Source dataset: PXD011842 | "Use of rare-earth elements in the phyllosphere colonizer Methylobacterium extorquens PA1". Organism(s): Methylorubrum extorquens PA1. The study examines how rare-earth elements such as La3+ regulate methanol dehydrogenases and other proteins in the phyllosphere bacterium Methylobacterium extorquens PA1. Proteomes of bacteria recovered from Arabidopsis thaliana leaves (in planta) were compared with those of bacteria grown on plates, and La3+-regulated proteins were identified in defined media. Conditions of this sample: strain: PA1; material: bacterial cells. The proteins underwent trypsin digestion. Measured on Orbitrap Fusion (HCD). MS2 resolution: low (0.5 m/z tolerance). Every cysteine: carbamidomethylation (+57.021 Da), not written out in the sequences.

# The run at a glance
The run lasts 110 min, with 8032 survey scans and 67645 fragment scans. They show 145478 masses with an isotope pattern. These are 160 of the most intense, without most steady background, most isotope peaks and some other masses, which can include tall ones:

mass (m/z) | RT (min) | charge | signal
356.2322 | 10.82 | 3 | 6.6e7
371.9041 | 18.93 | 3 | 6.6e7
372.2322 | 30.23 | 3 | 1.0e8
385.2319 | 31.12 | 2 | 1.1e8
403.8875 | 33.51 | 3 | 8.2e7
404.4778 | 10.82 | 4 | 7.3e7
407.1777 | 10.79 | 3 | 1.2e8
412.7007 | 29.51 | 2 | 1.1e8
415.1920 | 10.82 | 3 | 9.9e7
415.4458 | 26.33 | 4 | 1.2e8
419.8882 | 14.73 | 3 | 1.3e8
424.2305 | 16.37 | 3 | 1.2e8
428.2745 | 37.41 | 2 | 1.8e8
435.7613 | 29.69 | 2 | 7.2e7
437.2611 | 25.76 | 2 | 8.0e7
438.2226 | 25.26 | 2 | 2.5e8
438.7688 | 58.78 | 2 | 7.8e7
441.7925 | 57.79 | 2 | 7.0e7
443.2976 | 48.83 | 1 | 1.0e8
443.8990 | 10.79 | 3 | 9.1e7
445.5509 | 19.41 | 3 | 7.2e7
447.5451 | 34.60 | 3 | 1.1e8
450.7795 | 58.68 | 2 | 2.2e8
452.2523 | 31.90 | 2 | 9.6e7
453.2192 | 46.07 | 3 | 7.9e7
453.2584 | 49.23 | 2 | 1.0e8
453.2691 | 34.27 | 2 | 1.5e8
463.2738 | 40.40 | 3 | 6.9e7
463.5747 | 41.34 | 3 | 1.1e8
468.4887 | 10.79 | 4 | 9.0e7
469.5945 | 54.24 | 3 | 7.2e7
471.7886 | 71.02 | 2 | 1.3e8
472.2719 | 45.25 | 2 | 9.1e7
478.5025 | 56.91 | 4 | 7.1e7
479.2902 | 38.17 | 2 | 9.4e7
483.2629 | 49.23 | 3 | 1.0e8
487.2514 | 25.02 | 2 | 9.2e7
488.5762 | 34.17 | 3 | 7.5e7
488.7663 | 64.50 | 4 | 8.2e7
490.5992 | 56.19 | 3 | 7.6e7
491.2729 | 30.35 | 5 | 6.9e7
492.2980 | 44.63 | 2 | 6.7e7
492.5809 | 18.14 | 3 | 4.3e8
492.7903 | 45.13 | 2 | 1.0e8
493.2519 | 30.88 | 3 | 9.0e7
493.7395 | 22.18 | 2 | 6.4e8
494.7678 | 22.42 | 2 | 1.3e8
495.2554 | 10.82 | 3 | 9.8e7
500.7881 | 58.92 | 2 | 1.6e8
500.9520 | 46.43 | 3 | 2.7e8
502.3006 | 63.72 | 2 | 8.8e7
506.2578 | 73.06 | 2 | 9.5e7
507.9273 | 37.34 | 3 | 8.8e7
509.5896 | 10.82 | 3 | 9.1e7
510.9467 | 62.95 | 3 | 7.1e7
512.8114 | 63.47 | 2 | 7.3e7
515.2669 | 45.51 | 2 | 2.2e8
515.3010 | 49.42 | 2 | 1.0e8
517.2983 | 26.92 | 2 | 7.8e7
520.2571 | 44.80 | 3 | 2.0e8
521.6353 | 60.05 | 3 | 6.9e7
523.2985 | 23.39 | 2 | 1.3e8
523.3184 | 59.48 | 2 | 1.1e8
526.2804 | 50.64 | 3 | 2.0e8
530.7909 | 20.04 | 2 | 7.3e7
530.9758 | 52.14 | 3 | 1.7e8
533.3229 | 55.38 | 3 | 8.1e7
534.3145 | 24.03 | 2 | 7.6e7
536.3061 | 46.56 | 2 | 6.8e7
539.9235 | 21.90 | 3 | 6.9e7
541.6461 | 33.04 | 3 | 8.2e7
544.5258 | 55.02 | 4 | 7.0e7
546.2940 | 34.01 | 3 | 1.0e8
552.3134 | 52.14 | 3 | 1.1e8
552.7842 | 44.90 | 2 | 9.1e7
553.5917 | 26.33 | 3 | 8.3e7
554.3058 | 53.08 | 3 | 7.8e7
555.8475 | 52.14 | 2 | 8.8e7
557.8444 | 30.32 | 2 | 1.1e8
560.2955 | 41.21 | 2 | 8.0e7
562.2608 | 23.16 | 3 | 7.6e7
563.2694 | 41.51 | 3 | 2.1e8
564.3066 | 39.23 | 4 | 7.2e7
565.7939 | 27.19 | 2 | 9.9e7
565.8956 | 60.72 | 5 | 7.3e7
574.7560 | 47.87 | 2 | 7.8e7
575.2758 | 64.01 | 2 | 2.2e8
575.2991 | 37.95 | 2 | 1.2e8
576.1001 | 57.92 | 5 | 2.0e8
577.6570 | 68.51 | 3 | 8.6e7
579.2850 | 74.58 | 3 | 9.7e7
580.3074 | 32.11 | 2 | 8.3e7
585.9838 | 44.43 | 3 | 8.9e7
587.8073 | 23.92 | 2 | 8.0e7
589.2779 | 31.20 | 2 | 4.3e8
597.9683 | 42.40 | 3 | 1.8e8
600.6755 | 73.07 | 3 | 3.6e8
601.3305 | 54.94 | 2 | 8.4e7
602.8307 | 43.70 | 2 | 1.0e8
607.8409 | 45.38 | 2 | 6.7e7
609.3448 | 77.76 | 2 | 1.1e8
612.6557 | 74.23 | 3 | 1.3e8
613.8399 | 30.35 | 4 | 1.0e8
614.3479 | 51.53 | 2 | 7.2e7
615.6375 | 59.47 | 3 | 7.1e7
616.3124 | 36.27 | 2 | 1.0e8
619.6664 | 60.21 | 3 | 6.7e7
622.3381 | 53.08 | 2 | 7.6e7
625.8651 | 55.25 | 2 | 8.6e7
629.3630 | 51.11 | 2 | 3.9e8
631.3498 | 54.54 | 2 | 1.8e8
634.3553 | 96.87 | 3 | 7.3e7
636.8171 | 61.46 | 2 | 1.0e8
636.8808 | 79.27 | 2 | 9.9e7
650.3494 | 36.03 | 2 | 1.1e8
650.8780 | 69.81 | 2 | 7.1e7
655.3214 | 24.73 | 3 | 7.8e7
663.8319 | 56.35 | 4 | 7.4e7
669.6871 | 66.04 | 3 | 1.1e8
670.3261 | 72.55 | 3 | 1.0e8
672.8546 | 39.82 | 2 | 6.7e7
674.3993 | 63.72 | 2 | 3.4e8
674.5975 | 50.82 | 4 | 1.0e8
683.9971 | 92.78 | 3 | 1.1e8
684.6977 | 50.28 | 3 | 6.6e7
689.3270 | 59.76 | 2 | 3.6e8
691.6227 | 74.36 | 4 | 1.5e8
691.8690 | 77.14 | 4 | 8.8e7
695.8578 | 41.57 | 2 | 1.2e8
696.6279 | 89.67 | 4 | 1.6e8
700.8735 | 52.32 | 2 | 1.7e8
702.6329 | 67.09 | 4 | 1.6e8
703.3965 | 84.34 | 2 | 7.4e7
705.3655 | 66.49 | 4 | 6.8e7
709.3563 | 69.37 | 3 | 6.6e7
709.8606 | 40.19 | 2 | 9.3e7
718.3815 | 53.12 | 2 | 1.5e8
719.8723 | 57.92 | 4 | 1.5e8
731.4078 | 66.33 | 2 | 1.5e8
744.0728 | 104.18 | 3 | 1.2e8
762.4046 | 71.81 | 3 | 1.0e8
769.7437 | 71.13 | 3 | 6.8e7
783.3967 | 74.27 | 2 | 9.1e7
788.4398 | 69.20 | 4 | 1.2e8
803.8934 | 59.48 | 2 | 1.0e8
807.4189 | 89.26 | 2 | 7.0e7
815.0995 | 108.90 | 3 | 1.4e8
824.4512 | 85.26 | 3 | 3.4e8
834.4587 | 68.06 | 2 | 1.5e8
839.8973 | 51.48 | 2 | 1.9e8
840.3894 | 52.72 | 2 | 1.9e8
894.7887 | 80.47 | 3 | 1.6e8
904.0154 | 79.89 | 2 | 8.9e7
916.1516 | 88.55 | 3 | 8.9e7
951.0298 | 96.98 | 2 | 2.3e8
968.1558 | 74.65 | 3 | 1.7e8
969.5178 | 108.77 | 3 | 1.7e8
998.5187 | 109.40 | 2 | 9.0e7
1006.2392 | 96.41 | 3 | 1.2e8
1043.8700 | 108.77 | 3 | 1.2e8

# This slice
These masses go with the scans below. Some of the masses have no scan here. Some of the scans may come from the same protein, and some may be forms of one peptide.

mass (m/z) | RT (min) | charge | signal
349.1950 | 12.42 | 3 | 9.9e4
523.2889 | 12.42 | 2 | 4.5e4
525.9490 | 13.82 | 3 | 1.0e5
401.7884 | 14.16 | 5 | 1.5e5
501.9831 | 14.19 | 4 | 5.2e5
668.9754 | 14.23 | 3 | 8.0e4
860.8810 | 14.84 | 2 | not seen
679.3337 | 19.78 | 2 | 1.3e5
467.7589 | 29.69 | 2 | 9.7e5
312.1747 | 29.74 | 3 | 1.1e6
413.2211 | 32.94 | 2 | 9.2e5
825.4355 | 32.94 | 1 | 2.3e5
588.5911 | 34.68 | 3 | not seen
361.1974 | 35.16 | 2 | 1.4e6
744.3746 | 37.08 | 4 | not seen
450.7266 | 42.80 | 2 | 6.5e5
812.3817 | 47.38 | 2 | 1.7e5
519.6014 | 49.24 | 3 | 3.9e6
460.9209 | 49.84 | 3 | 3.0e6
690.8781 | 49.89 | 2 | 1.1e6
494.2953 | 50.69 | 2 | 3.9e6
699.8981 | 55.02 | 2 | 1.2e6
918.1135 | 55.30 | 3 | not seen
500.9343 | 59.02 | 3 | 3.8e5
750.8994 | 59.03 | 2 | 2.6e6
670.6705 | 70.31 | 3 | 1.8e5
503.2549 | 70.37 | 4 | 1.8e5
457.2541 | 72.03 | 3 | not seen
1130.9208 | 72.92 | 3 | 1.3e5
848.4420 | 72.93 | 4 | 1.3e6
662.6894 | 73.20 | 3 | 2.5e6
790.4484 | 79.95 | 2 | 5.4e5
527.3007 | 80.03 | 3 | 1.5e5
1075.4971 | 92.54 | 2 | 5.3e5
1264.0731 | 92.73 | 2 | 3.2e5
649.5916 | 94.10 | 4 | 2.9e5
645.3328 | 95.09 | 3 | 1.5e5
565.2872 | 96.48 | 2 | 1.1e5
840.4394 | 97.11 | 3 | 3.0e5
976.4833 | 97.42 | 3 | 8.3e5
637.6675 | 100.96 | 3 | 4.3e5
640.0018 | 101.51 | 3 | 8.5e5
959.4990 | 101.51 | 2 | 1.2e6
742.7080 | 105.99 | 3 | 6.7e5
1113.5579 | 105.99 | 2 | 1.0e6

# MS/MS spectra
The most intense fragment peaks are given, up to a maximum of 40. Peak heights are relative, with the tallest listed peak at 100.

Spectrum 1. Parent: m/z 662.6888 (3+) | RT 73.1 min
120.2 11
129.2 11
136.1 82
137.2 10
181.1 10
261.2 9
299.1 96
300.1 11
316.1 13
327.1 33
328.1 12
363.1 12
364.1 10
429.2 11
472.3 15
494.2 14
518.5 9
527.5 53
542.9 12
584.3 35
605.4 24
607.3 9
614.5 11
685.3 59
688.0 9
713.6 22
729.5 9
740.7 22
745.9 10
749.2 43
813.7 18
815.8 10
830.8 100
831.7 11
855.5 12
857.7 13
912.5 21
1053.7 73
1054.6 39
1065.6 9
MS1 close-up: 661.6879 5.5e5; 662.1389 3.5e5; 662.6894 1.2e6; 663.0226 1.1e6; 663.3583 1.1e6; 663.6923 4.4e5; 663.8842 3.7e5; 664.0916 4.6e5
Peptide call: YYYQAMIPVKDAALLAR
Conf.: very high
Next best: none close
Source protein: Pyrroloquinoline-quinone synthase (pqqCD, A0A2N9ATT5, Methylorubrum extorquens)
Explained peaks: y4 (472.3) | y6 (614.5) | y7 (729.5) | y8 (857.7) | y8^2+ (429.2) | y10 (1053.7) | y10^2+ (527.5) | y11^2+ (584.3) | y13^2+ (685.3) | y14^2+ (749.2) | y15^2+ (830.8) | b2 (327.1) | y10-H2O^2+ (518.5) | b12-H2O^2+ (713.6) | a2 (299.1) | imm(Y) (136.1) | y10 M+1 (1054.6)

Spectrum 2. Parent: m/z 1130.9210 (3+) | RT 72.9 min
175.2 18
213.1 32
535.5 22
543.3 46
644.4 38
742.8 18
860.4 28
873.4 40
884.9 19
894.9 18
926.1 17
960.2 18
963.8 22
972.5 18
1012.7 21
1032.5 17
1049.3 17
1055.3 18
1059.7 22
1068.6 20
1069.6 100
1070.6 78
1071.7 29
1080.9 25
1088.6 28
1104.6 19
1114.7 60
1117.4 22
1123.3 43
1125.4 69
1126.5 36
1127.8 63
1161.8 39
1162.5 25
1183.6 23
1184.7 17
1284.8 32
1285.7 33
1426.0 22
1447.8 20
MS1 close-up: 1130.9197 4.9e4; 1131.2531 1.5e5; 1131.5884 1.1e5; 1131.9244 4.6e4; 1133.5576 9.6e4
Peptide call: VILESVKDKLPGSVFTETYTNPVNDTPEAAR
Conf.: high
Next best: none close
Source protein: Solute-binding protein family 5 domain-containing protein (BK022_12295, A0A1S1P5A6, Methylorubrum extorquens)
Explained peaks: y1 (175.2) | y5 (543.3) | y6 (644.4) | y8 (873.4) | y9 (972.5) | y10 (1069.6) | y10^2+ (535.5) | y11 (1183.6) | y12 (1284.8) | y13 (1447.8) | b2 (213.1) | b9 (1012.7) | b20^2+ (1104.6) | b21^2+ (1161.8) | b29^3+ (1049.3) | y17^2+ or b18-H2O^2+ (963.8) | y10 M+1 (1070.6) | y11 M+1 (1184.7)

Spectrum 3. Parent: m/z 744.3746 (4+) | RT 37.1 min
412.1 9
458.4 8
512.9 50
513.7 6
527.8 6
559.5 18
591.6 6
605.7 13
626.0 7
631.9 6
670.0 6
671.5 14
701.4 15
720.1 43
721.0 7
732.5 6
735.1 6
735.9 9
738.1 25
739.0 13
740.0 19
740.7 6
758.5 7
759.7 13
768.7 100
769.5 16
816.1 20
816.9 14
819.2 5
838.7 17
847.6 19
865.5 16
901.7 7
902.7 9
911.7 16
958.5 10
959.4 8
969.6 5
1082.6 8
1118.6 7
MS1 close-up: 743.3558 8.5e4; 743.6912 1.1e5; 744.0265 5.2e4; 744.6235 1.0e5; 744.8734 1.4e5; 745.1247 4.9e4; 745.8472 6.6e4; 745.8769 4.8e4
Peptide call: FDAQAHELGLAGAGTPPPKAENSEKPGER
Conf.: high
Next best: none close
Source protein: Cytochrome c-type biogenesis protein CcmI (Mchl_1683, B7KTL9, Methylorubrum extorquens)
Explained peaks: y4 (458.4) | y12^2+ (671.5) | y14^2+ (768.7) | y14^3+ (512.9) | y15^2+ (819.2) | y16^2+ (847.6) | y18^2+ (911.7) | y19^3+ (631.9) | b9 (969.6) | b10 (1082.6) | b12^2+ (605.7) | b14^2+ (670.0) | y18-H2O^2+ (902.7) | y13^2+ or b15^2+ (720.1) | y25^3+ or y16-H2O^2+ (838.7) | p-H2O^4+ (740.0)

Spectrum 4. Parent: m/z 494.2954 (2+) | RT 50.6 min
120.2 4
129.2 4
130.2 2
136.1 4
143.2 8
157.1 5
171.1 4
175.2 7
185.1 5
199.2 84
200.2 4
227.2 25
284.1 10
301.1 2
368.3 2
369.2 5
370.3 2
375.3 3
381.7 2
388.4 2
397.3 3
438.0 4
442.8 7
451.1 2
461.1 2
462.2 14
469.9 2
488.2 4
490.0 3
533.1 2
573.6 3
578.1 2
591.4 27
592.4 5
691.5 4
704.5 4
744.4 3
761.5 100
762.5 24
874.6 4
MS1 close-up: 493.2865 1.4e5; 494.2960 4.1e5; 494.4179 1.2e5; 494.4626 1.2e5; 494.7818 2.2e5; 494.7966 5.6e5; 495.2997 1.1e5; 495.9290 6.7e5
Peptide call: LIGIESSIR
Conf.: very high
Next best: none close
Source protein: Solute-binding protein family 5 domain-containing protein (BK022_12295, A0A1S1P5A6, Methylorubrum extorquens)
Explained peaks: y1 (175.2) | y3 (375.3) | y4 (462.2) | y5 (591.4) | y6 (704.5) | y7 (761.5) | y8 (874.6) | b2 (227.2) | b3 (284.1) | b4 (397.3) | y1-H2O (157.1) | y7-NH3 (744.4) | a2 (199.2) | y5 M+1 (592.4) | y7 M+1 (762.5)

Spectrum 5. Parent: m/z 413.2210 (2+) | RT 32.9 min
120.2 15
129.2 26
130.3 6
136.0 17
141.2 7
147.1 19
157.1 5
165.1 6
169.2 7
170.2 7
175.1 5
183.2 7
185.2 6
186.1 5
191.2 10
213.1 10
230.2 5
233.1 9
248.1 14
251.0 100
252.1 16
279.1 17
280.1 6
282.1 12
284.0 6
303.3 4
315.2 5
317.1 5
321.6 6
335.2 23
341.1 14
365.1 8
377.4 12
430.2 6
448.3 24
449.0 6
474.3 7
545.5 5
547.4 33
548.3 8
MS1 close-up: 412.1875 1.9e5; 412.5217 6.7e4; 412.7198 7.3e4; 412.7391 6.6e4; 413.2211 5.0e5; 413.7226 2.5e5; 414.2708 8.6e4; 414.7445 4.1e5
Peptide call: DYVLSTK
Conf.: very high
Next best: none close
Source protein: Pyrroloquinoline-quinone synthase (pqqCD, A0A2N9ATT5, Methylorubrum extorquens)
Explained peaks: y1 (147.1) | y2 (248.1) | y3 (335.2) | y4 (448.3) | y5 (547.4) | b2 (279.1) | y1-H2O (129.2) | y2-H2O (230.2) | y3-H2O (317.1) | y4-H2O (430.2) | a2 (251.0) | imm(Y) (136.0) | y5 M+1 (548.3)

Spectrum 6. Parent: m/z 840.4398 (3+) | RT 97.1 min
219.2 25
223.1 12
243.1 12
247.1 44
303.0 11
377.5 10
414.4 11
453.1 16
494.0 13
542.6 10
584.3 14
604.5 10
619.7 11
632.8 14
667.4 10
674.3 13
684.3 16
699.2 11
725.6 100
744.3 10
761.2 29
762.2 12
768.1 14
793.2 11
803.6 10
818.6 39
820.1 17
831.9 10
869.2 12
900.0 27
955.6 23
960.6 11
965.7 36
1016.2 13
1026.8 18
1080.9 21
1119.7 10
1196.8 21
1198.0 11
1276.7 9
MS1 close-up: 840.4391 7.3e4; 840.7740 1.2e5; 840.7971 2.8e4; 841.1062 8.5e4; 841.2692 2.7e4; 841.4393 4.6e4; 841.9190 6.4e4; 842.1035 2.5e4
Peptide call: DMIETMYDAPGVGLAAIQIGVAKR
Conf.: very high
Next best: none close
Source protein: Peptide deformylase (def, B7KVW5, Methylorubrum extorquens)
Explained peaks: y2 (303.0) | y9 (955.6) | y10 (1026.8) | y12 (1196.8) | y15^2+ (725.6) | y16^2+ (761.2) | y18^2+ (900.0) | y19^2+ (965.7) | y20^2+ (1016.2) | y21^2+ (1080.9) | b2 (247.1) | a2 (219.2) | b16^2+ or y17^2+ (818.6) | y12 M+1 (1198.0)

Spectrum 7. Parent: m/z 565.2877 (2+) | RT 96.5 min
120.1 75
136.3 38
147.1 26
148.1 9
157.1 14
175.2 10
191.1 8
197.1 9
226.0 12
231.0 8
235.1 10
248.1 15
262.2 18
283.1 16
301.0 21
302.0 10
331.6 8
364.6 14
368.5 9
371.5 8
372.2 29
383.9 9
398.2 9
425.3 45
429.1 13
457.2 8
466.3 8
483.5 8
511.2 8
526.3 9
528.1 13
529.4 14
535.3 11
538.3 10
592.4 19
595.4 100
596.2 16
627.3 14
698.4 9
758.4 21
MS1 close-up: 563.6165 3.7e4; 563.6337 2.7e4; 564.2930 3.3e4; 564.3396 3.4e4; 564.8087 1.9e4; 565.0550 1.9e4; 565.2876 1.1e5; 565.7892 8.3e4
Peptide call: [Gln->pyro-Glu]-QLFYGLYSR
Conf.: very high
Next best: none close
Source protein: Solute-binding protein family 5 domain-containing protein (BK022_12295, A0A1S1P5A6, Methylorubrum extorquens)
Explained peaks: y1 (175.2) | y2 (262.2) | y3 (425.3) | y4 (538.3) | y5 (595.4) | y6 (758.4) | b3 (372.2) | b4 (535.3) | b5 (592.4) | y1-H2O (157.1) | a2 (197.1) | imm(F) (120.1) | imm(Y) (136.3) | y5 M+1 (596.2)

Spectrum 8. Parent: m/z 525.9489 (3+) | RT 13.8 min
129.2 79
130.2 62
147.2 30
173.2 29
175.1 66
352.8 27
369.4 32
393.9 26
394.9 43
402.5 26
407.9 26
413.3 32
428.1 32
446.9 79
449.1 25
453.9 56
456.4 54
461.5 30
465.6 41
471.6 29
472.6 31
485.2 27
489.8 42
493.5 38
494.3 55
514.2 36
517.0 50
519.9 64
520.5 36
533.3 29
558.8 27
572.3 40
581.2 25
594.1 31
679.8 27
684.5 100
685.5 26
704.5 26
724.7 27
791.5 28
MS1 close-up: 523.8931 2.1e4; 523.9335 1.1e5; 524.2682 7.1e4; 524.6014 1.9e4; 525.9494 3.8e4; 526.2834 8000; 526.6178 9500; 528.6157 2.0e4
Peptide call: RVVTIDTSKDENAK
Conf.: very high
Next best: none close
Source protein: Peptide deformylase (def, B7KVW5, Methylorubrum extorquens)
Explained peaks: y1 (147.2) | y4 (461.5) | y6 (704.5) | y6^2+ (352.8) | y7 (791.5) | y8^2+ (446.9) | b4 (456.4) | b6 (684.5) | b12^2+ (679.8) | b12^3+ (453.9) | a1 or y1-H2O (129.2) | b6 M+1 (685.5)

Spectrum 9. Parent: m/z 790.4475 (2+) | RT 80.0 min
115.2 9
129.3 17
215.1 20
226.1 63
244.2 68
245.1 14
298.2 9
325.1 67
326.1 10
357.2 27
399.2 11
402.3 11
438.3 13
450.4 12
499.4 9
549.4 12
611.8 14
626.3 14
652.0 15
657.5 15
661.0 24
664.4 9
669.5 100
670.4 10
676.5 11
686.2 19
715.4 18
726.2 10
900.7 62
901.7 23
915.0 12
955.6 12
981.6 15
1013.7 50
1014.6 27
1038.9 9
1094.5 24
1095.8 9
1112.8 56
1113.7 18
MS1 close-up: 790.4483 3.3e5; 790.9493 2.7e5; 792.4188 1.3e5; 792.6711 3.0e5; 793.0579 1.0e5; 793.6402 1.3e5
Peptide call: ELPQVLGQMQVLPK
Conf.: very high
Next best: none close
Source protein: Solute-binding protein family 5 domain-containing protein (BK022_12295, A0A1S1P5A6, Methylorubrum extorquens)
Explained peaks: y2 (244.2) | y3 (357.2) | y6 (715.4) | y8 (900.7) | y9 (1013.7) | y10 (1112.8) | y12^2+ (669.5) | y13^2+ (726.2) | y1-H2O (129.3) | y2-H2O (226.1) | y4-H2O (438.3) | b4-H2O (450.4) | b5-H2O (549.4) | a2 (215.1) | y8 M+1 (901.7) | y9 M+1 (1014.6) | y10 M+1 (1113.7)

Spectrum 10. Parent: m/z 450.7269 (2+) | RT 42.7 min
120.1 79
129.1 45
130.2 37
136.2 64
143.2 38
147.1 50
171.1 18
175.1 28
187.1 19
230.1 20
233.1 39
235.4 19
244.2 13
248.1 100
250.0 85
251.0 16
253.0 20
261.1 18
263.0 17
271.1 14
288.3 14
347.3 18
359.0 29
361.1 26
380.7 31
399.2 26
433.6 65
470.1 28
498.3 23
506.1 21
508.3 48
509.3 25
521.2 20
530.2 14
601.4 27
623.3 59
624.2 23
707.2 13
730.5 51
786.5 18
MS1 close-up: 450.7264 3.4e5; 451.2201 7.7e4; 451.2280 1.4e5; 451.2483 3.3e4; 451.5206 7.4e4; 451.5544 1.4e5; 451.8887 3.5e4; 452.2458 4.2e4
Peptide call: NYDFITK
Conf.: very high
Next best: none close
Source protein: Pyrroloquinoline-quinone synthase (pqqCD, A0A2N9ATT5, Methylorubrum extorquens)
Explained peaks: y1 (147.1) | y2 (248.1) | y3 (361.1) | y4 (508.3) | y5 (623.3) | y6 (786.5) | y1-H2O (129.1) | y2-H2O (230.1) | b2-NH3 (261.1) | a2 (250.0) | imm(F) (120.1) | imm(Y) (136.2) | y5 M+1 (624.2)

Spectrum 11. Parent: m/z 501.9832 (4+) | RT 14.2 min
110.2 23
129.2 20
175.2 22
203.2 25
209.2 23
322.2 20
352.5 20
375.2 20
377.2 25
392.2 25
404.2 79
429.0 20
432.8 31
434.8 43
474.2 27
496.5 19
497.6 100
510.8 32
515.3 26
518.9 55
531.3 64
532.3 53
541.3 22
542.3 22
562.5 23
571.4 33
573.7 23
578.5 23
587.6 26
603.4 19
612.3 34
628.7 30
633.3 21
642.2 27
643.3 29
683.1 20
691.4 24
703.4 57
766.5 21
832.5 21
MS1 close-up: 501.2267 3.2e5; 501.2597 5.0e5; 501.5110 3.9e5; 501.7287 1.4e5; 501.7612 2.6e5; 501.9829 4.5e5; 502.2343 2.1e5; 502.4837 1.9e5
Peptide call: QRIVDHDGDHEGDGGIER
Conf.: very high
Next best: none close
Source protein: Pyrroloquinoline-quinone synthase (pqqCD, A0A2N9ATT5, Methylorubrum extorquens)
Explained peaks: y1 (175.2) | y3^2+ (209.2) | y4 (474.2) | y5 (531.3) | y7 (703.4) | y8 (832.5) | y11^2+ (571.4) | y12^2+ (628.7) | b5 (612.3) | b7^2+ (432.8) | b9^2+ (518.9) | b10^2+ (587.6) | b10^3+ (392.2) | b11^3+ (434.8) | b14^2+ (766.5) | p-H2O^4+ (497.6) | imm(H) (110.2)

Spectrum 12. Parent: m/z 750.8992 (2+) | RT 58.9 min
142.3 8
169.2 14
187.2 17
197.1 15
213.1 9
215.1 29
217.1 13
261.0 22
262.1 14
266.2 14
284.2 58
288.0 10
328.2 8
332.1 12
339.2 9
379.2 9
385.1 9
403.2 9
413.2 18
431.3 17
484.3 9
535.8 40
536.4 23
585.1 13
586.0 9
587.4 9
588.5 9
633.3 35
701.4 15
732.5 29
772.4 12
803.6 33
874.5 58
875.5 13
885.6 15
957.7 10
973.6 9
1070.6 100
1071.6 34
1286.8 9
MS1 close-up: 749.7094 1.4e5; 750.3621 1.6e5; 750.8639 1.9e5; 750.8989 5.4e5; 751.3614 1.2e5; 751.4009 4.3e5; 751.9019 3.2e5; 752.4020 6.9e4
Peptide call: LTSEPVAAVTDEIR
Conf.: very high
Next best: none close
Source protein: Peptide deformylase (def, B7KVW5, Methylorubrum extorquens)
Explained peaks: y5 (633.3) | y6 (732.5) | y7 (803.6) | y8 (874.5) | y9 (973.6) | y10 (1070.6) | y10^2+ (535.8) | y12 (1286.8) | b2 (215.1) | b4 (431.3) | b2-H2O (197.1) | b3-H2O (284.2) | b4-H2O (413.2) | a2 (187.2) | a4 (403.2) | y8 M+1 (875.5) | y10 M+1 (1071.6)

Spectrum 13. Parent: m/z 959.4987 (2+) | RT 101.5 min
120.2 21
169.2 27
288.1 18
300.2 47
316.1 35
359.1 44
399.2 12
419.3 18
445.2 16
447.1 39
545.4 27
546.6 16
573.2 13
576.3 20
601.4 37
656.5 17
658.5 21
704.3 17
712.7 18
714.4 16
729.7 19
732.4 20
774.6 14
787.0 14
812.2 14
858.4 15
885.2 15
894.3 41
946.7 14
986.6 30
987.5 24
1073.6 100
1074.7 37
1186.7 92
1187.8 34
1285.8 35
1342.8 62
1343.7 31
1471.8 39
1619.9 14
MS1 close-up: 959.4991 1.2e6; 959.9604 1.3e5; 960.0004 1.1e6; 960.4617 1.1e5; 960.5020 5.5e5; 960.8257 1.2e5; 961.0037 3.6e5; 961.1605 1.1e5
Peptide call: MPAFEGVLSQEALWAIR
Conf.: very high
Next best: none close
Source protein: Cytochrome c-550 PedF (BK022_18165, A0A1S1P1L9, Methylorubrum extorquens)
Explained peaks: y2 (288.1) | y3 (359.1) | y4 (545.4) | y5 (658.5) | y6 (729.7) | y7 (858.4) | y8 (986.6) | y9 (1073.6) | y10 (1186.7) | y11 (1285.8) | y12 (1342.8) | y13 (1471.8) | y16^2+ (894.3) | b3 (300.2) | b4 (447.1) | b5 (576.3) | b7 (732.4) | y16-H2O^2+ (885.2) | b7-H2O (714.4) | a4 (419.3) | a7 (704.3) | imm(F) (120.2) | y8 M+1 (987.5) | y9 M+1 (1074.7) | y10 M+1 (1187.8) | y12 M+1 (1343.7)

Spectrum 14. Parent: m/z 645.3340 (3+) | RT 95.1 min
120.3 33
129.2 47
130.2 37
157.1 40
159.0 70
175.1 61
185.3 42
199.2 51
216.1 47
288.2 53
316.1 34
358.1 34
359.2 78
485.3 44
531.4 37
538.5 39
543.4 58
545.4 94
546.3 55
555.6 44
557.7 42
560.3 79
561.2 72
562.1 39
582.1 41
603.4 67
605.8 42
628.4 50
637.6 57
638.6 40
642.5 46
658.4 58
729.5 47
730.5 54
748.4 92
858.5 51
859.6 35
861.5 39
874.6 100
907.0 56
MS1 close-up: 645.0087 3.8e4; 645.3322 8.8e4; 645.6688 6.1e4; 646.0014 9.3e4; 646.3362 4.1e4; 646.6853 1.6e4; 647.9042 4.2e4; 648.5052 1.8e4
Relative to scan 13, this peptide measures about 16.00 Da heavier. The peaks in common include that scan's y3, y4, y5, y6 and y7. Moved by the same mass: that scan's b3 to 316.1, b7 to 748.4.
Peptide call: M[Oxidation]PAFEGVLSQEALWAIR
Conf.: very high
Next best: none close
Source protein: Cytochrome c-550 PedF (BK022_18165, A0A1S1P1L9, Methylorubrum extorquens)
Explained peaks: y1 (175.1) | y3 (359.2) | y4 (545.4) | y5 (658.4) | y6 (729.5) | y7 (858.5) | b3 (316.1) | b7 (748.4) | b8 (861.5) | b11^2+ (603.4) | y1-H2O (157.1) | y2 or a3 (288.2) | y7 M+1 (859.6)

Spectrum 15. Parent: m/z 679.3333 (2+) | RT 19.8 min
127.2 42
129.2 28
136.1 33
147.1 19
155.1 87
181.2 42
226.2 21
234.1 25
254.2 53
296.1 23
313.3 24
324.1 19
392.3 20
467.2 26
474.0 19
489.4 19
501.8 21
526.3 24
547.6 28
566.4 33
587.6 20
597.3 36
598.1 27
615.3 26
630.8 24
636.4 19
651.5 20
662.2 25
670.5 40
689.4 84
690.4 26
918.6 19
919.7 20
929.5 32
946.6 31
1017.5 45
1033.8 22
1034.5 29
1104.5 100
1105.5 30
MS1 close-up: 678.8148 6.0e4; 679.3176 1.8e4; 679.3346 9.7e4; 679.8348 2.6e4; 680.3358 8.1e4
Peptide call: GPVSAQEPAESASK
Conf.: very high
Next best: none close
Source protein: Solute-binding protein family 5 domain-containing protein (BK022_12295, A0A1S1P5A6, Methylorubrum extorquens)
Explained peaks: y1 (147.1) | y2 (234.1) | y4 (392.3) | y7 (689.4) | y9 (946.6) | y9^2+ (474.0) | y10 (1017.5) | y11 (1104.5) | b2 (155.1) | b3 (254.2) | y1-H2O (129.2) | a2 (127.2) | a3 (226.2) | a4 (313.3) | p-H2O^2+ (670.5) | y7 M+1 (690.4) | y11 M+1 (1105.5)

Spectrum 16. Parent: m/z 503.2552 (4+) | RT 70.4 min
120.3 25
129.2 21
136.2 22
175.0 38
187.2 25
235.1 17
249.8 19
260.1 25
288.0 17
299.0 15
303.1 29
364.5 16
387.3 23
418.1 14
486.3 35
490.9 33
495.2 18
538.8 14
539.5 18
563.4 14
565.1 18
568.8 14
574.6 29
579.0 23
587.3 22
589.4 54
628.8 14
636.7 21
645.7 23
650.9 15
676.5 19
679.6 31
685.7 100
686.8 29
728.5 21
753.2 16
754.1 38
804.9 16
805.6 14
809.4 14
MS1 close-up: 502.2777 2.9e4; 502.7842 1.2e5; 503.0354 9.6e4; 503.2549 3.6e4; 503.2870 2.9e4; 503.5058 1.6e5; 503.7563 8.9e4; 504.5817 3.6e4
Peptide call: NYDFITKDTLAYFDKR
Conf.: very high
Next best: none close
Source protein: Pyrroloquinoline-quinone synthase (pqqCD, A0A2N9ATT5, Methylorubrum extorquens)
Explained peaks: y1 (175.0) | y2 (303.1) | y3 (418.1) | y5 (728.5) | y10^2+ (628.8) | y11^2+ (679.6) | y13^2+ (809.4) | b6 (754.1) | b2-H2O (260.1) | y12^3+ or b8-NH3^2+ (490.9) | y4 or y9^2+ (565.1) | imm(Y) (136.2)

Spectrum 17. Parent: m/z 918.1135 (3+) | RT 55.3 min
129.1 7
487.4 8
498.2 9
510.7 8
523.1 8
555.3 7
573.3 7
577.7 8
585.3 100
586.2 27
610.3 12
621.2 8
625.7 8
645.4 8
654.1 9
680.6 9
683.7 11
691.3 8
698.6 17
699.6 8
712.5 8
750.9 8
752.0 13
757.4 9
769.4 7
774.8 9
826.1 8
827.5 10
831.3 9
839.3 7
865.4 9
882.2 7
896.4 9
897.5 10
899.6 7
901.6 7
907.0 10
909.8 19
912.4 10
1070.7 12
Peptide call: DGAKDGTMSEAPVAGPGSNIQALPPSER
Conf.: high
Next best: none close
Source protein: Cytochrome c-type biogenesis protein CcmI (Mchl_1683, B7KTL9, Methylorubrum extorquens)
Explained peaks: y5 (585.3) | y6 (698.6) | y7 (769.4) | y8 (897.5) | y13^2+ (683.7) | b5 (487.4) | b7 (645.4) | p-H2O^3+ (912.4) | y5 M+1 (586.2) | y6 M+1 (699.6)

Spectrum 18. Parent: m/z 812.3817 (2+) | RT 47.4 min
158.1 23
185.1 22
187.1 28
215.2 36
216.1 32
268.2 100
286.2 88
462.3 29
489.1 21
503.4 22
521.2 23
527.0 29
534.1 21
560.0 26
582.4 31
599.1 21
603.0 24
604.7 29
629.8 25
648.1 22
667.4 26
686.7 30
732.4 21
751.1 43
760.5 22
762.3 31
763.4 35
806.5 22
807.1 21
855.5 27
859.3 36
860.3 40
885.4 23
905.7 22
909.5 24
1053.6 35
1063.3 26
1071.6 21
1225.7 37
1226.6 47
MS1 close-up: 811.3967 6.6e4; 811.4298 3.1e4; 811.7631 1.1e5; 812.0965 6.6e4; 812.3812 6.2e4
Peptide call: AITIGDSGFNQNCAR
Conf.: very high
Next best: none close
Source protein: Cytochrome c-550 PedF (BK022_18165, A0A1S1P1L9, Methylorubrum extorquens)
Explained peaks: y6 (762.3) | y7 (909.5) | y9 (1053.6) | y11 (1225.7) | b2 (185.1) | b3 (286.2) | y1-NH3 (158.1) | b3-H2O (268.2)

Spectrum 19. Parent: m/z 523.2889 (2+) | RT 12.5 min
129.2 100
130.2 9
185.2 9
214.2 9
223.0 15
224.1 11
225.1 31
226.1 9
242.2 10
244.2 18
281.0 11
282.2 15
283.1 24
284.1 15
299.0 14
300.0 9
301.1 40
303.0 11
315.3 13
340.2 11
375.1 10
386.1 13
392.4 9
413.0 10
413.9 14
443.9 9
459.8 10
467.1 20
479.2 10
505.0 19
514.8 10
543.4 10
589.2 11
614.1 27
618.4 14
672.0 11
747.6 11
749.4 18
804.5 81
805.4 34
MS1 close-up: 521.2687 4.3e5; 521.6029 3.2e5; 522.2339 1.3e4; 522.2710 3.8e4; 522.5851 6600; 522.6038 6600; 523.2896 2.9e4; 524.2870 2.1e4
Peptide call: LKGETMAAPK
Conf.: very high
Next best: none close
Source protein: Cytochrome c-type biogenesis protein CcmI (Mchl_1683, B7KTL9, Methylorubrum extorquens)
Explained peaks: y2 (244.2) | y3 (315.3) | y4 (386.1) | y6 (618.4) | y7 (747.6) | y8 (804.5) | y9^2+ (467.1) | b2 (242.2) | y1-H2O (129.2) | b2-NH3 (225.1) | b3-NH3 (282.2) | a2 (214.2) | y8 M+1 (805.4)

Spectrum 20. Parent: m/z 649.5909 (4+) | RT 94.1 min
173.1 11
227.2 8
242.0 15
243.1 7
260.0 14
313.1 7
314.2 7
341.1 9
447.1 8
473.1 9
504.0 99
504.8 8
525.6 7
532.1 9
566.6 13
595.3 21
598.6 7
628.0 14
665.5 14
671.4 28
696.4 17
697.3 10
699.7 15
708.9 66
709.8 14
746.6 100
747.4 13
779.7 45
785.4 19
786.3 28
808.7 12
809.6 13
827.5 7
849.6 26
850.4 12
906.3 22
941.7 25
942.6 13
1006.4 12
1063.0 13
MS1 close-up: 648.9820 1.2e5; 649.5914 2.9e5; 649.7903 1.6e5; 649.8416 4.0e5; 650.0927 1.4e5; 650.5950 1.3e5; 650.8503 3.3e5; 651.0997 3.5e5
Peptide call: DGSVLLEALKGDLYDFRTENIAR
Conf.: very high
Next best: none close
Source protein: Solute-binding protein family 5 domain-containing protein (BK022_12295, A0A1S1P5A6, Methylorubrum extorquens)
Explained peaks: y4 (473.1) | y8 (1006.4) | y8^2+ (504.0) | y11^2+ (699.7) | y14^2+ (849.6) | y14^3+ (566.6) | y15^2+ (906.3) | y16^2+ (941.7) | y16^3+ (628.0) | y18^2+ (1063.0) | y18^3+ (708.9) | y20^3+ (779.7) | y21^3+ (808.7) | y22^3+ (827.5) | b2 (173.1) | b3 (260.0) | b3-H2O (242.0) | b7-H2O (696.4) | b15-H2O^2+ (786.3) | y3-H2O or b4-H2O (341.1) | y19^3+ or b20^3+ (746.6) | b8 or y13^2+ (785.4) | b7-H2O M+1 (697.3)

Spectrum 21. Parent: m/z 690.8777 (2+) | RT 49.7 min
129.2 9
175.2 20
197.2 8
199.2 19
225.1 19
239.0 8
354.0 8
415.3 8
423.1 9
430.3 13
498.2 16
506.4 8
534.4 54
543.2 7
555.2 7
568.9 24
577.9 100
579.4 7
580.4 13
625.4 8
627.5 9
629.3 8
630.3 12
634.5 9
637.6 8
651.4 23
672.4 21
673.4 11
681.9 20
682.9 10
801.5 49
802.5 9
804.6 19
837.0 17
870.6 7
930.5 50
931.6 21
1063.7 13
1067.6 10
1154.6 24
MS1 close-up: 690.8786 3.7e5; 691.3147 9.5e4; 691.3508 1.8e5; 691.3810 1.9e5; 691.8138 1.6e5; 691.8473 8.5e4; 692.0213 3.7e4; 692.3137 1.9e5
Peptide call: LLSHEELEAALR
Conf.: very high
Next best: none close
Source protein: Pyrroloquinoline-quinone synthase (pqqCD, A0A2N9ATT5, Methylorubrum extorquens)
Explained peaks: y1 (175.2) | y4 (430.3) | y6 (672.4) | y7 (801.5) | y8 (930.5) | y9 (1067.6) | y9^2+ (534.4) | y10 (1154.6) | y10^2+ (577.9) | y11^2+ (634.5) | b5 (580.4) | y10-H2O^2+ (568.9) | y11-H2O^2+ (625.4) | a2 (199.2) | p-H2O^2+ (681.9) | y6 M+1 (673.4) | y7 M+1 (802.5) | y8 M+1 (931.6)

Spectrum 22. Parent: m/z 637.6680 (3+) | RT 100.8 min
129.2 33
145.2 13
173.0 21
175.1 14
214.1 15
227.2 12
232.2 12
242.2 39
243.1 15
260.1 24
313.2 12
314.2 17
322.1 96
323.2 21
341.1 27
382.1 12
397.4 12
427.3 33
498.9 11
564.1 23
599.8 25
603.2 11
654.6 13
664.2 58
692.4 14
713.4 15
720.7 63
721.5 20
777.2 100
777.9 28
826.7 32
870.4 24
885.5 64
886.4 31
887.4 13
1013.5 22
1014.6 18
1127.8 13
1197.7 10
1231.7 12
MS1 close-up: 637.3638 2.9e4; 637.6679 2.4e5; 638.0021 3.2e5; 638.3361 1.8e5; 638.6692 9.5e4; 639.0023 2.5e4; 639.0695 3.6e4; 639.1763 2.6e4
Compared with scan 20, this peptide measures about 684.35 Da lighter. The peaks in common include scan 20's b2 and b3. Moved by the same mass, divided by the ion's charge: scan 20's y8 to 322.1 (y2 here), y15^2+ to 564.1 (y9^2+ here), y18^2+ to 720.7 (y12^2+ here).
Peptide call: DGSVLLEALKGDLYDFR
Conf.: very high
Next best: none close
Source protein: Solute-binding protein family 5 domain-containing protein (BK022_12295, A0A1S1P5A6, Methylorubrum extorquens)
Explained peaks: y1 (175.1) | y2 (322.1) | y5 (713.4) | y7 (885.5) | y8 (1013.5) | y9^2+ (564.1) | y10 (1197.7) | y11^2+ (664.2) | y12^2+ (720.7) | y13^2+ (777.2) | y14^2+ (826.7) | y15^2+ (870.4) | b2 (173.0) | b3 (260.1) | b3-H2O (242.2) | b4-H2O (341.1) | a2 (145.2) | a3 (232.2) | y7 M+1 (886.4)

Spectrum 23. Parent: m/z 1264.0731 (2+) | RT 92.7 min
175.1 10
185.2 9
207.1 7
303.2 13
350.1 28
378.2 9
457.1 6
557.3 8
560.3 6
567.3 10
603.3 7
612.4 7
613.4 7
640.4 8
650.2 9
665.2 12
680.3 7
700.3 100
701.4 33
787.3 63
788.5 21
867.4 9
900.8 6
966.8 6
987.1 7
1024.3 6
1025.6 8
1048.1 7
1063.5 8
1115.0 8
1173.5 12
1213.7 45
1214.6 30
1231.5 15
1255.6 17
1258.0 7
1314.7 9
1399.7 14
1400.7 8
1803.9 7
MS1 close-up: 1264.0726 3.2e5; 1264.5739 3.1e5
Peptide call: SFDFDITTSNWPESLSPGNEQR
Conf.: very high
Next best: none close
Source protein: Solute-binding protein family 5 domain-containing protein (BK022_12295, A0A1S1P5A6, Methylorubrum extorquens)
Explained peaks: y1 (175.1) | y2 (303.2) | y5 (603.3) | y6 (700.3) | y7 (787.3) | y11 (1213.7) | y12 (1399.7) | b3 (350.1) | b5 (612.4) | b11 (1314.7) | a2 (207.1) | y6 M+1 (701.4) | y7 M+1 (788.5) | y11 M+1 (1214.6) | y12 M+1 (1400.7)

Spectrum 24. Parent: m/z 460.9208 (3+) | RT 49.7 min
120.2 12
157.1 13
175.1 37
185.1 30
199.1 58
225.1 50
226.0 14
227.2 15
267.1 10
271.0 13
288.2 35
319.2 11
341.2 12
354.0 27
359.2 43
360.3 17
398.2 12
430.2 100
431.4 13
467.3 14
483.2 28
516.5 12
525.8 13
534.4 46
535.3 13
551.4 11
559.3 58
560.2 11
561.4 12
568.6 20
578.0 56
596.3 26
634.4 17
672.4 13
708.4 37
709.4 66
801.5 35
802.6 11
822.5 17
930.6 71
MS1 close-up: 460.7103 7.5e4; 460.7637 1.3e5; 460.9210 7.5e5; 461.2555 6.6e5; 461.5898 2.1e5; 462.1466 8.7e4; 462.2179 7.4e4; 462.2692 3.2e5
The same neutral mass as scan 21, at another charge and at about the same time. Shared peaks include scan 21's y1, y4, y6, y7, y8, y9^2+, y10^2+ and y11^2+.
Peptide call: LLSHEELEAALR
Conf.: very high
Next best: none close
Source protein: Pyrroloquinoline-quinone synthase (pqqCD, A0A2N9ATT5, Methylorubrum extorquens)
Explained peaks: y1 (175.1) | y2 (288.2) | y3 (359.2) | y4 (430.2) | y5 (559.3) | y6 (672.4) | y7 (801.5) | y8 (930.6) | y9^2+ (534.4) | y10^2+ (578.0) | y11^2+ (634.4) | b2 (227.2) | b6 (709.4) | b7 (822.5) | y1-H2O (157.1) | y3-H2O (341.2) | b8-H2O^2+ (467.3) | a2 (199.1) | y4 M+1 (431.4) | y5 M+1 (560.2) | y7 M+1 (802.6)

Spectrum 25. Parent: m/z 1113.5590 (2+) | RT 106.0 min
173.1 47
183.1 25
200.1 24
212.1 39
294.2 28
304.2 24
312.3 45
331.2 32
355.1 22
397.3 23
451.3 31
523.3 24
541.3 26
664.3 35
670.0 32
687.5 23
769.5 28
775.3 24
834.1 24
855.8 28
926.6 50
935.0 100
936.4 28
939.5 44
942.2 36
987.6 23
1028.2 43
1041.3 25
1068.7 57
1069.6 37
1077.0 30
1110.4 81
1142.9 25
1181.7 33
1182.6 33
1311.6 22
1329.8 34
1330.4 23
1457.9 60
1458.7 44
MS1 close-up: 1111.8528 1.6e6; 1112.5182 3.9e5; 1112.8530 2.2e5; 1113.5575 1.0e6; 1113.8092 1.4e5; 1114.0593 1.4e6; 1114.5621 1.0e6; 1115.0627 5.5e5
Peptide call: ATGEPLTVEFLEFQNVFER
Conf.: very high
Next best: none close
Source protein: Solute-binding protein family 5 domain-containing protein (BK022_12295, A0A1S1P5A6, Methylorubrum extorquens)
Explained peaks: y2 (304.2) | y3 (451.3) | y5 (664.3) | y7 (939.5) | y8 (1068.7) | y9 (1181.7) | y11 (1457.9) | y15^2+ (935.0) | b2 (173.1) | b8 (769.5) | y6-NH3 (775.3) | y10-NH3 (1311.6) | b3-H2O (212.1) | a4 (331.2) | a6 (541.3) | y8 M+1 (1069.6) | y11 M+1 (1458.7)

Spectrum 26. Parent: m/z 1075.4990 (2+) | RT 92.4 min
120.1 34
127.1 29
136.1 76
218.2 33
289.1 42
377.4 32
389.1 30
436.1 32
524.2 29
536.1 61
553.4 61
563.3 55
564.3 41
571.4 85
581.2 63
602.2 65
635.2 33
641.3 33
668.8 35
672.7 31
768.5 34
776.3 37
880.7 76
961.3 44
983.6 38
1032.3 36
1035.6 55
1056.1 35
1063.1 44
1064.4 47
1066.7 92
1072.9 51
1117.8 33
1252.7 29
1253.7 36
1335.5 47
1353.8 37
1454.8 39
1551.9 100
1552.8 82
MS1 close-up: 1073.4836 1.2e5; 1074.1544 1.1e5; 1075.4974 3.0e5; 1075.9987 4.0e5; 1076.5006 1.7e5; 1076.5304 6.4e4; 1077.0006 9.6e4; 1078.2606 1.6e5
Peptide call: YGSSGFPTTWWYDEALAAK
Conf.: very high
Next best: none close
Source protein: Solute-binding protein family 5 domain-containing protein (BK022_12295, A0A1S1P5A6, Methylorubrum extorquens)
Explained peaks: y2 (218.2) | y3 (289.1) | y6 (602.2) | y8 (880.7) | y10 (1252.7) | y11 (1353.8) | y12 (1454.8) | y13 (1551.9) | y13^2+ (776.3) | b4-H2O (377.4) | imm(F) (120.1) | y13 M+1 (1552.8)

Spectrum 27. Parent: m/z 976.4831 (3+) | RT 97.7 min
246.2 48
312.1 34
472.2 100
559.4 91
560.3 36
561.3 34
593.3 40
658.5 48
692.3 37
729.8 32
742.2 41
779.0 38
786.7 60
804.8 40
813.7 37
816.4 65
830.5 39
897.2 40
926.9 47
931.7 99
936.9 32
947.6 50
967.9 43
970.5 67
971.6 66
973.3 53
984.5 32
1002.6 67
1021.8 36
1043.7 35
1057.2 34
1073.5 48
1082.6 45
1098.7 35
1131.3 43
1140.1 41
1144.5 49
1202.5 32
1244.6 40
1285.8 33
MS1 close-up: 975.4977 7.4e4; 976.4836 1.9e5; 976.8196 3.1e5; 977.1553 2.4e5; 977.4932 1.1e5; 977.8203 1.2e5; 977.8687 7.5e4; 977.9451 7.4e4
Peptide call: LKGEDAQALSDWGEALVAAADGTVSPEAR
Conf.: very high
Next best: none close
Source protein: Cytochrome c-type biogenesis protein CcmI (Mchl_1683, B7KTL9, Methylorubrum extorquens)
Explained peaks: y2 (246.2) | y4 (472.2) | y5 (559.4) | y6 (658.5) | y8 (816.4) | y9 (931.7) | y10 (1002.6) | y11 (1073.5) | y12 (1144.5) | y16^2+ (779.0) | b8 (813.7) | b15^2+ (786.7) | p-H2O^3+ (970.5) | y5 M+1 (560.3)

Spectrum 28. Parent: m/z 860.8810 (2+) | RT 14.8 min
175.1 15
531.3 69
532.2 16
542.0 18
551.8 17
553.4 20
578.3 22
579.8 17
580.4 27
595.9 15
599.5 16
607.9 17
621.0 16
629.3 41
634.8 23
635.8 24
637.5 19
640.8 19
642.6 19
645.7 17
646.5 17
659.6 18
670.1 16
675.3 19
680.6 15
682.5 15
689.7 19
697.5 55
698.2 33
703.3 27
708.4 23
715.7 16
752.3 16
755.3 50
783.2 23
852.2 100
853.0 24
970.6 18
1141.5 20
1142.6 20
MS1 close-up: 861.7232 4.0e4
Against scan 11, the neutral mass is about 284.16 Da lighter. The peaks in common include scan 11's y1, y5 and y7.
Peptide call: IVDHDGDHEGDGGIER
Conf.: very high
Next best: none close
Source protein: Pyrroloquinoline-quinone synthase (pqqCD, A0A2N9ATT5, Methylorubrum extorquens)
Explained peaks: y1 (175.1) | y5 (531.3) | y6 (646.5) | y7 (703.3) | y11 (1141.5) | y13^2+ (697.5) | b5 (580.4) | b6 (637.5) | b7 (752.3) | b11^2+ (595.9) | p-H2O^2+ (852.2) | y5 M+1 (532.2)

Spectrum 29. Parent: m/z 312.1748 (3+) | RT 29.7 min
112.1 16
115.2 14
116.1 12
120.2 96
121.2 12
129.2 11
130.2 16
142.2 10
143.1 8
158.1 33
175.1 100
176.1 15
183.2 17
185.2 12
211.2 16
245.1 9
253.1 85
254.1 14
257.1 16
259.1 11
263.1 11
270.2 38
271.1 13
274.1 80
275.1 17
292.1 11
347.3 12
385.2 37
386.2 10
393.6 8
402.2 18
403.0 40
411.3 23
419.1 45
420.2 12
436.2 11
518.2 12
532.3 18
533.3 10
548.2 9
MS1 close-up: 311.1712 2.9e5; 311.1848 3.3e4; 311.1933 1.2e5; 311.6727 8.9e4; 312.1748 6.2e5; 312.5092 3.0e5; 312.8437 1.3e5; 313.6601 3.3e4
Peptide call: LRFDEVR
Conf.: very high
Next best: none close
Source protein: Pyrroloquinoline-quinone synthase (pqqCD, A0A2N9ATT5, Methylorubrum extorquens)
Explained peaks: y1 (175.1) | y2 (274.1) | y4 (518.2) | y6^2+ (411.3) | b2 (270.2) | b4 (532.3) | y1-NH3 (158.1) | y2-NH3 (257.1) | y3-H2O (385.2) | b2-NH3 (253.1) | imm(F) (120.2)

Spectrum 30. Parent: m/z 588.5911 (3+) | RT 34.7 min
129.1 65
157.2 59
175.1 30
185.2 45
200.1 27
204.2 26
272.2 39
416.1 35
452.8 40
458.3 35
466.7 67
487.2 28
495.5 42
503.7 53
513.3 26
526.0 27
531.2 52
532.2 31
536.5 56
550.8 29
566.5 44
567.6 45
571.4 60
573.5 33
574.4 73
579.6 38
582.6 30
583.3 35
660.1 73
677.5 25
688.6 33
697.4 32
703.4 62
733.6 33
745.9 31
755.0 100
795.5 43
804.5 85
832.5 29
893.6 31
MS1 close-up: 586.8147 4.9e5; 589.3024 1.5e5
Against scan 28, this peptide measures about 43.00 Da heavier. The peaks in common include scan 28's y1, y7 and y13^2+.
Peptide call: [Carbamyl]-IVDHDGDHEGDGGIER
Conf.: high
Next best: none close
Source protein: Pyrroloquinoline-quinone synthase (pqqCD, A0A2N9ATT5, Methylorubrum extorquens)
Explained peaks: y1 (175.1) | y7 (703.4) | y8 (832.5) | y11^2+ (571.4) | y13^2+ (697.4) | y14^2+ (755.0) | y15^2+ (804.5) | b1 (157.2) | b8^2+ (466.7) | y5-H2O (513.3) | b10-H2O^2+ (550.8) | a1 (129.1) | y5 or b9^2+ (531.2) | b15^2+ or b7 (795.5) | p-H2O^3+ (582.6)

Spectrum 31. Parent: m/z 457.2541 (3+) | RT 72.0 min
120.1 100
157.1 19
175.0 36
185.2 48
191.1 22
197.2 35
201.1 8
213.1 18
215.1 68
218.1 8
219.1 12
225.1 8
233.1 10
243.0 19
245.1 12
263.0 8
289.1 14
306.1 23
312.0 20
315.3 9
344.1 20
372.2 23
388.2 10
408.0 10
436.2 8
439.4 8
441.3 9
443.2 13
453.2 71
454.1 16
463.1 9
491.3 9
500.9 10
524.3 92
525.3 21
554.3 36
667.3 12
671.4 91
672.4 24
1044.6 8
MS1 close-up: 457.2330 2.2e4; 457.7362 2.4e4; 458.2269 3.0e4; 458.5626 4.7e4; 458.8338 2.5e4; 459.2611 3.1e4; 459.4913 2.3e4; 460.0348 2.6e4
Peptide call: LVLDDFIIEHR
Conf.: very high
Next best: none close
Source protein: Lecithin:cholesterol acyltransferase (TK0001_5209, A0A2N9AWT3, Methylorubrum extorquens)
Explained peaks: y1 (175.0) | y2 (312.0) | y4 (554.3) | y5 (667.3) | y6^2+ (408.0) | y8 (1044.6) | b2 (213.1) | y1-H2O (157.1) | a2 (185.2) | b4 or y3 (441.3) | imm(F) (120.1)

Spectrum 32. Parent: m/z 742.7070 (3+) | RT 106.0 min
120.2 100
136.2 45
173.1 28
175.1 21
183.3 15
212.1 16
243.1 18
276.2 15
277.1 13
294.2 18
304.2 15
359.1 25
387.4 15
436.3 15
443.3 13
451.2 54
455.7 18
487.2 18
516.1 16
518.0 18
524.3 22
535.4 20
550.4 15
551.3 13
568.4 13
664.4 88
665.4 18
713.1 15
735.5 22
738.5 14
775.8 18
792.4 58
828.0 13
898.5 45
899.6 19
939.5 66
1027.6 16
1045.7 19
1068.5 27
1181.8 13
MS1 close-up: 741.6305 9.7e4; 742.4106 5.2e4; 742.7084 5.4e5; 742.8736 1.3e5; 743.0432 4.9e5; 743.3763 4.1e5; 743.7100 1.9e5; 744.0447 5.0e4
The same neutral mass as scan 25, at another charge and at about the same time. Recurring here: that scan's b2, y2, y3, y5, y7, y8 and y9.
Peptide call: ATGEPLTVEFLEFQNVFER
Conf.: very high
Next best: none close
Source protein: Solute-binding protein family 5 domain-containing protein (BK022_12295, A0A1S1P5A6, Methylorubrum extorquens)
Explained peaks: y1 (175.1) | y2 (304.2) | y3 (451.2) | y4 (550.4) | y5 (664.4) | y6 (792.4) | y7 (939.5) | y8 (1068.5) | y9 (1181.8) | y17^2+ (1027.6) | b2 (173.1) | b4 (359.1) | b9 (898.5) | b3-H2O (212.1) | imm(F) (120.2) | y5 M+1 (665.4) | b9 M+1 (899.6)

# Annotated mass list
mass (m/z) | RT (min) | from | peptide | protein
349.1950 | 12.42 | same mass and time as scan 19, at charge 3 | LKGETMAAPK | Cytochrome c-type biogenesis protein CcmI (B7KTL9)
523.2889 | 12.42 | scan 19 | LKGETMAAPK | Cytochrome c-type biogenesis protein CcmI (B7KTL9)
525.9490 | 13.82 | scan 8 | RVVTIDTSKDENAK | def
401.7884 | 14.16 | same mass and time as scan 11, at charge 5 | QRIVDHDGDHEGDGGIER | pqqCD
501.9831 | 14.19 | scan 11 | QRIVDHDGDHEGDGGIER | pqqCD
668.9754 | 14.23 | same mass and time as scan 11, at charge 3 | QRIVDHDGDHEGDGGIER | pqqCD
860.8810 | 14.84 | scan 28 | IVDHDGDHEGDGGIER | pqqCD
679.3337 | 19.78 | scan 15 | GPVSAQEPAESASK | Solute-binding protein family 5 domain-containing protein (A0A1S1P5A6)
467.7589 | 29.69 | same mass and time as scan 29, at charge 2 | LRFDEVR | pqqCD
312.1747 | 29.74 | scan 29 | LRFDEVR | pqqCD
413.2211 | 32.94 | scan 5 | DYVLSTK | pqqCD
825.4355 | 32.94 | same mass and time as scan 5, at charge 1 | DYVLSTK | pqqCD
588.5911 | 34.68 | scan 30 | [Carbamyl]-IVDHDGDHEGDGGIER | pqqCD
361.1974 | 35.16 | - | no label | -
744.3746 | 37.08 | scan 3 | FDAQAHELGLAGAGTPPPKAENSEKPGER | Cytochrome c-type biogenesis protein CcmI (B7KTL9)
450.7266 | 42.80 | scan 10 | NYDFITK | pqqCD
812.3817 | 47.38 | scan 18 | AITIGDSGFNQNCAR | Cytochrome c-550 PedF (A0A1S1P1L9)
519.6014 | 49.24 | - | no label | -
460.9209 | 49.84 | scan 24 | LLSHEELEAALR | pqqCD
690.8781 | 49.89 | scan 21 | LLSHEELEAALR | pqqCD
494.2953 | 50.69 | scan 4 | LIGIESSIR | Solute-binding protein family 5 domain-containing protein (A0A1S1P5A6)
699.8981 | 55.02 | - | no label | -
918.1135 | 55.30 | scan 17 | DGAKDGTMSEAPVAGPGSNIQALPPSER | Cytochrome c-type biogenesis protein CcmI (B7KTL9)
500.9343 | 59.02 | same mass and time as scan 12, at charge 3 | LTSEPVAAVTDEIR | def
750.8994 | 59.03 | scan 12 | LTSEPVAAVTDEIR | def
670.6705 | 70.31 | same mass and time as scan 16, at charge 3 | NYDFITKDTLAYFDKR | pqqCD
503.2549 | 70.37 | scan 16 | NYDFITKDTLAYFDKR | pqqCD
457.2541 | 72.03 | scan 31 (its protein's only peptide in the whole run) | LVLDDFIIEHR | Lecithin:cholesterol acyltransferase (A0A2N9AWT3) (rests on one peptide)
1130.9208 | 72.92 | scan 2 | VILESVKDKLPGSVFTETYTNPVNDTPEAAR | Solute-binding protein family 5 domain-containing protein (A0A1S1P5A6)
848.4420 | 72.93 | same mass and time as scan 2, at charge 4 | VILESVKDKLPGSVFTETYTNPVNDTPEAAR | Solute-binding protein family 5 domain-containing protein (A0A1S1P5A6)
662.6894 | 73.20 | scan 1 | YYYQAMIPVKDAALLAR | pqqCD
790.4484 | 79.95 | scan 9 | ELPQVLGQMQVLPK | Solute-binding protein family 5 domain-containing protein (A0A1S1P5A6)
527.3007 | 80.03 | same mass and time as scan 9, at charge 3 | ELPQVLGQMQVLPK | Solute-binding protein family 5 domain-containing protein (A0A1S1P5A6)
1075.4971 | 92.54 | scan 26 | YGSSGFPTTWWYDEALAAK | Solute-binding protein family 5 domain-containing protein (A0A1S1P5A6)
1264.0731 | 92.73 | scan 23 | SFDFDITTSNWPESLSPGNEQR | Solute-binding protein family 5 domain-containing protein (A0A1S1P5A6)
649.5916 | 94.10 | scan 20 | DGSVLLEALKGDLYDFRTENIAR | Solute-binding protein family 5 domain-containing protein (A0A1S1P5A6)
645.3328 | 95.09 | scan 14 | M[Oxidation]PAFEGVLSQEALWAIR | Cytochrome c-550 PedF (A0A1S1P1L9)
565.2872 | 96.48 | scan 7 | [Gln->pyro-Glu]-QLFYGLYSR | Solute-binding protein family 5 domain-containing protein (A0A1S1P5A6)
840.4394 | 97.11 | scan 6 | DMIETMYDAPGVGLAAIQIGVAKR | def
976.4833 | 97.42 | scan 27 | LKGEDAQALSDWGEALVAAADGTVSPEAR | Cytochrome c-type biogenesis protein CcmI (B7KTL9)
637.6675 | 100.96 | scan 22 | DGSVLLEALKGDLYDFR | Solute-binding protein family 5 domain-containing protein (A0A1S1P5A6)
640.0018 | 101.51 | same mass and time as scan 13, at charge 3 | MPAFEGVLSQEALWAIR | Cytochrome c-550 PedF (A0A1S1P1L9)
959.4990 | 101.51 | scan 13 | MPAFEGVLSQEALWAIR | Cytochrome c-550 PedF (A0A1S1P1L9)
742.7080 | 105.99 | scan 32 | ATGEPLTVEFLEFQNVFER | Solute-binding protein family 5 domain-containing protein (A0A1S1P5A6)
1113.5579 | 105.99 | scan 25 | ATGEPLTVEFLEFQNVFER | Solute-binding protein family 5 domain-containing protein (A0A1S1P5A6)

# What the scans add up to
- Scans 1, 5, 10, 11, 16, 21, 24, 28, 29 and 30: 8 peptides of Pyrroloquinoline-quinone synthase (pqqCD, A0A2N9ATT5, Methylorubrum extorquens). These scans cover residues 16-27, 62-78, 90-107, 120-126, 175-190 and 298-304 of its 372 residues.
- Scans 2, 4, 7, 9, 15, 20, 22, 23, 25, 26 and 32: 10 peptides of Solute-binding protein family 5 domain-containing protein (BK022_12295, A0A1S1P5A6, Methylorubrum extorquens). These scans cover residues 24-37, 204-217, 289-311, 374-382, 404-434, 460-478, 489-497, 510-531 and 614-632 of its 637 residues.
- Scans 3, 17, 19 and 27: 4 peptides of Cytochrome c-type biogenesis protein CcmI (Mchl_1683, B7KTL9, Methylorubrum extorquens). These scans cover residues 197-225, 286-295, 310-337 and 399-427 of its 523 residues.
- Scans 6, 8 and 12: 3 peptides of Peptide deformylase (def, B7KVW5, Methylorubrum extorquens). These scans cover residues 16-29 and 34-70 of its 171 residues.
- Scans 13, 14 and 18: 2 peptides of Cytochrome c-550 PedF (BK022_18165, A0A1S1P1L9, Methylorubrum extorquens). These scans cover residues 57-71 and 115-131 of its 140 residues.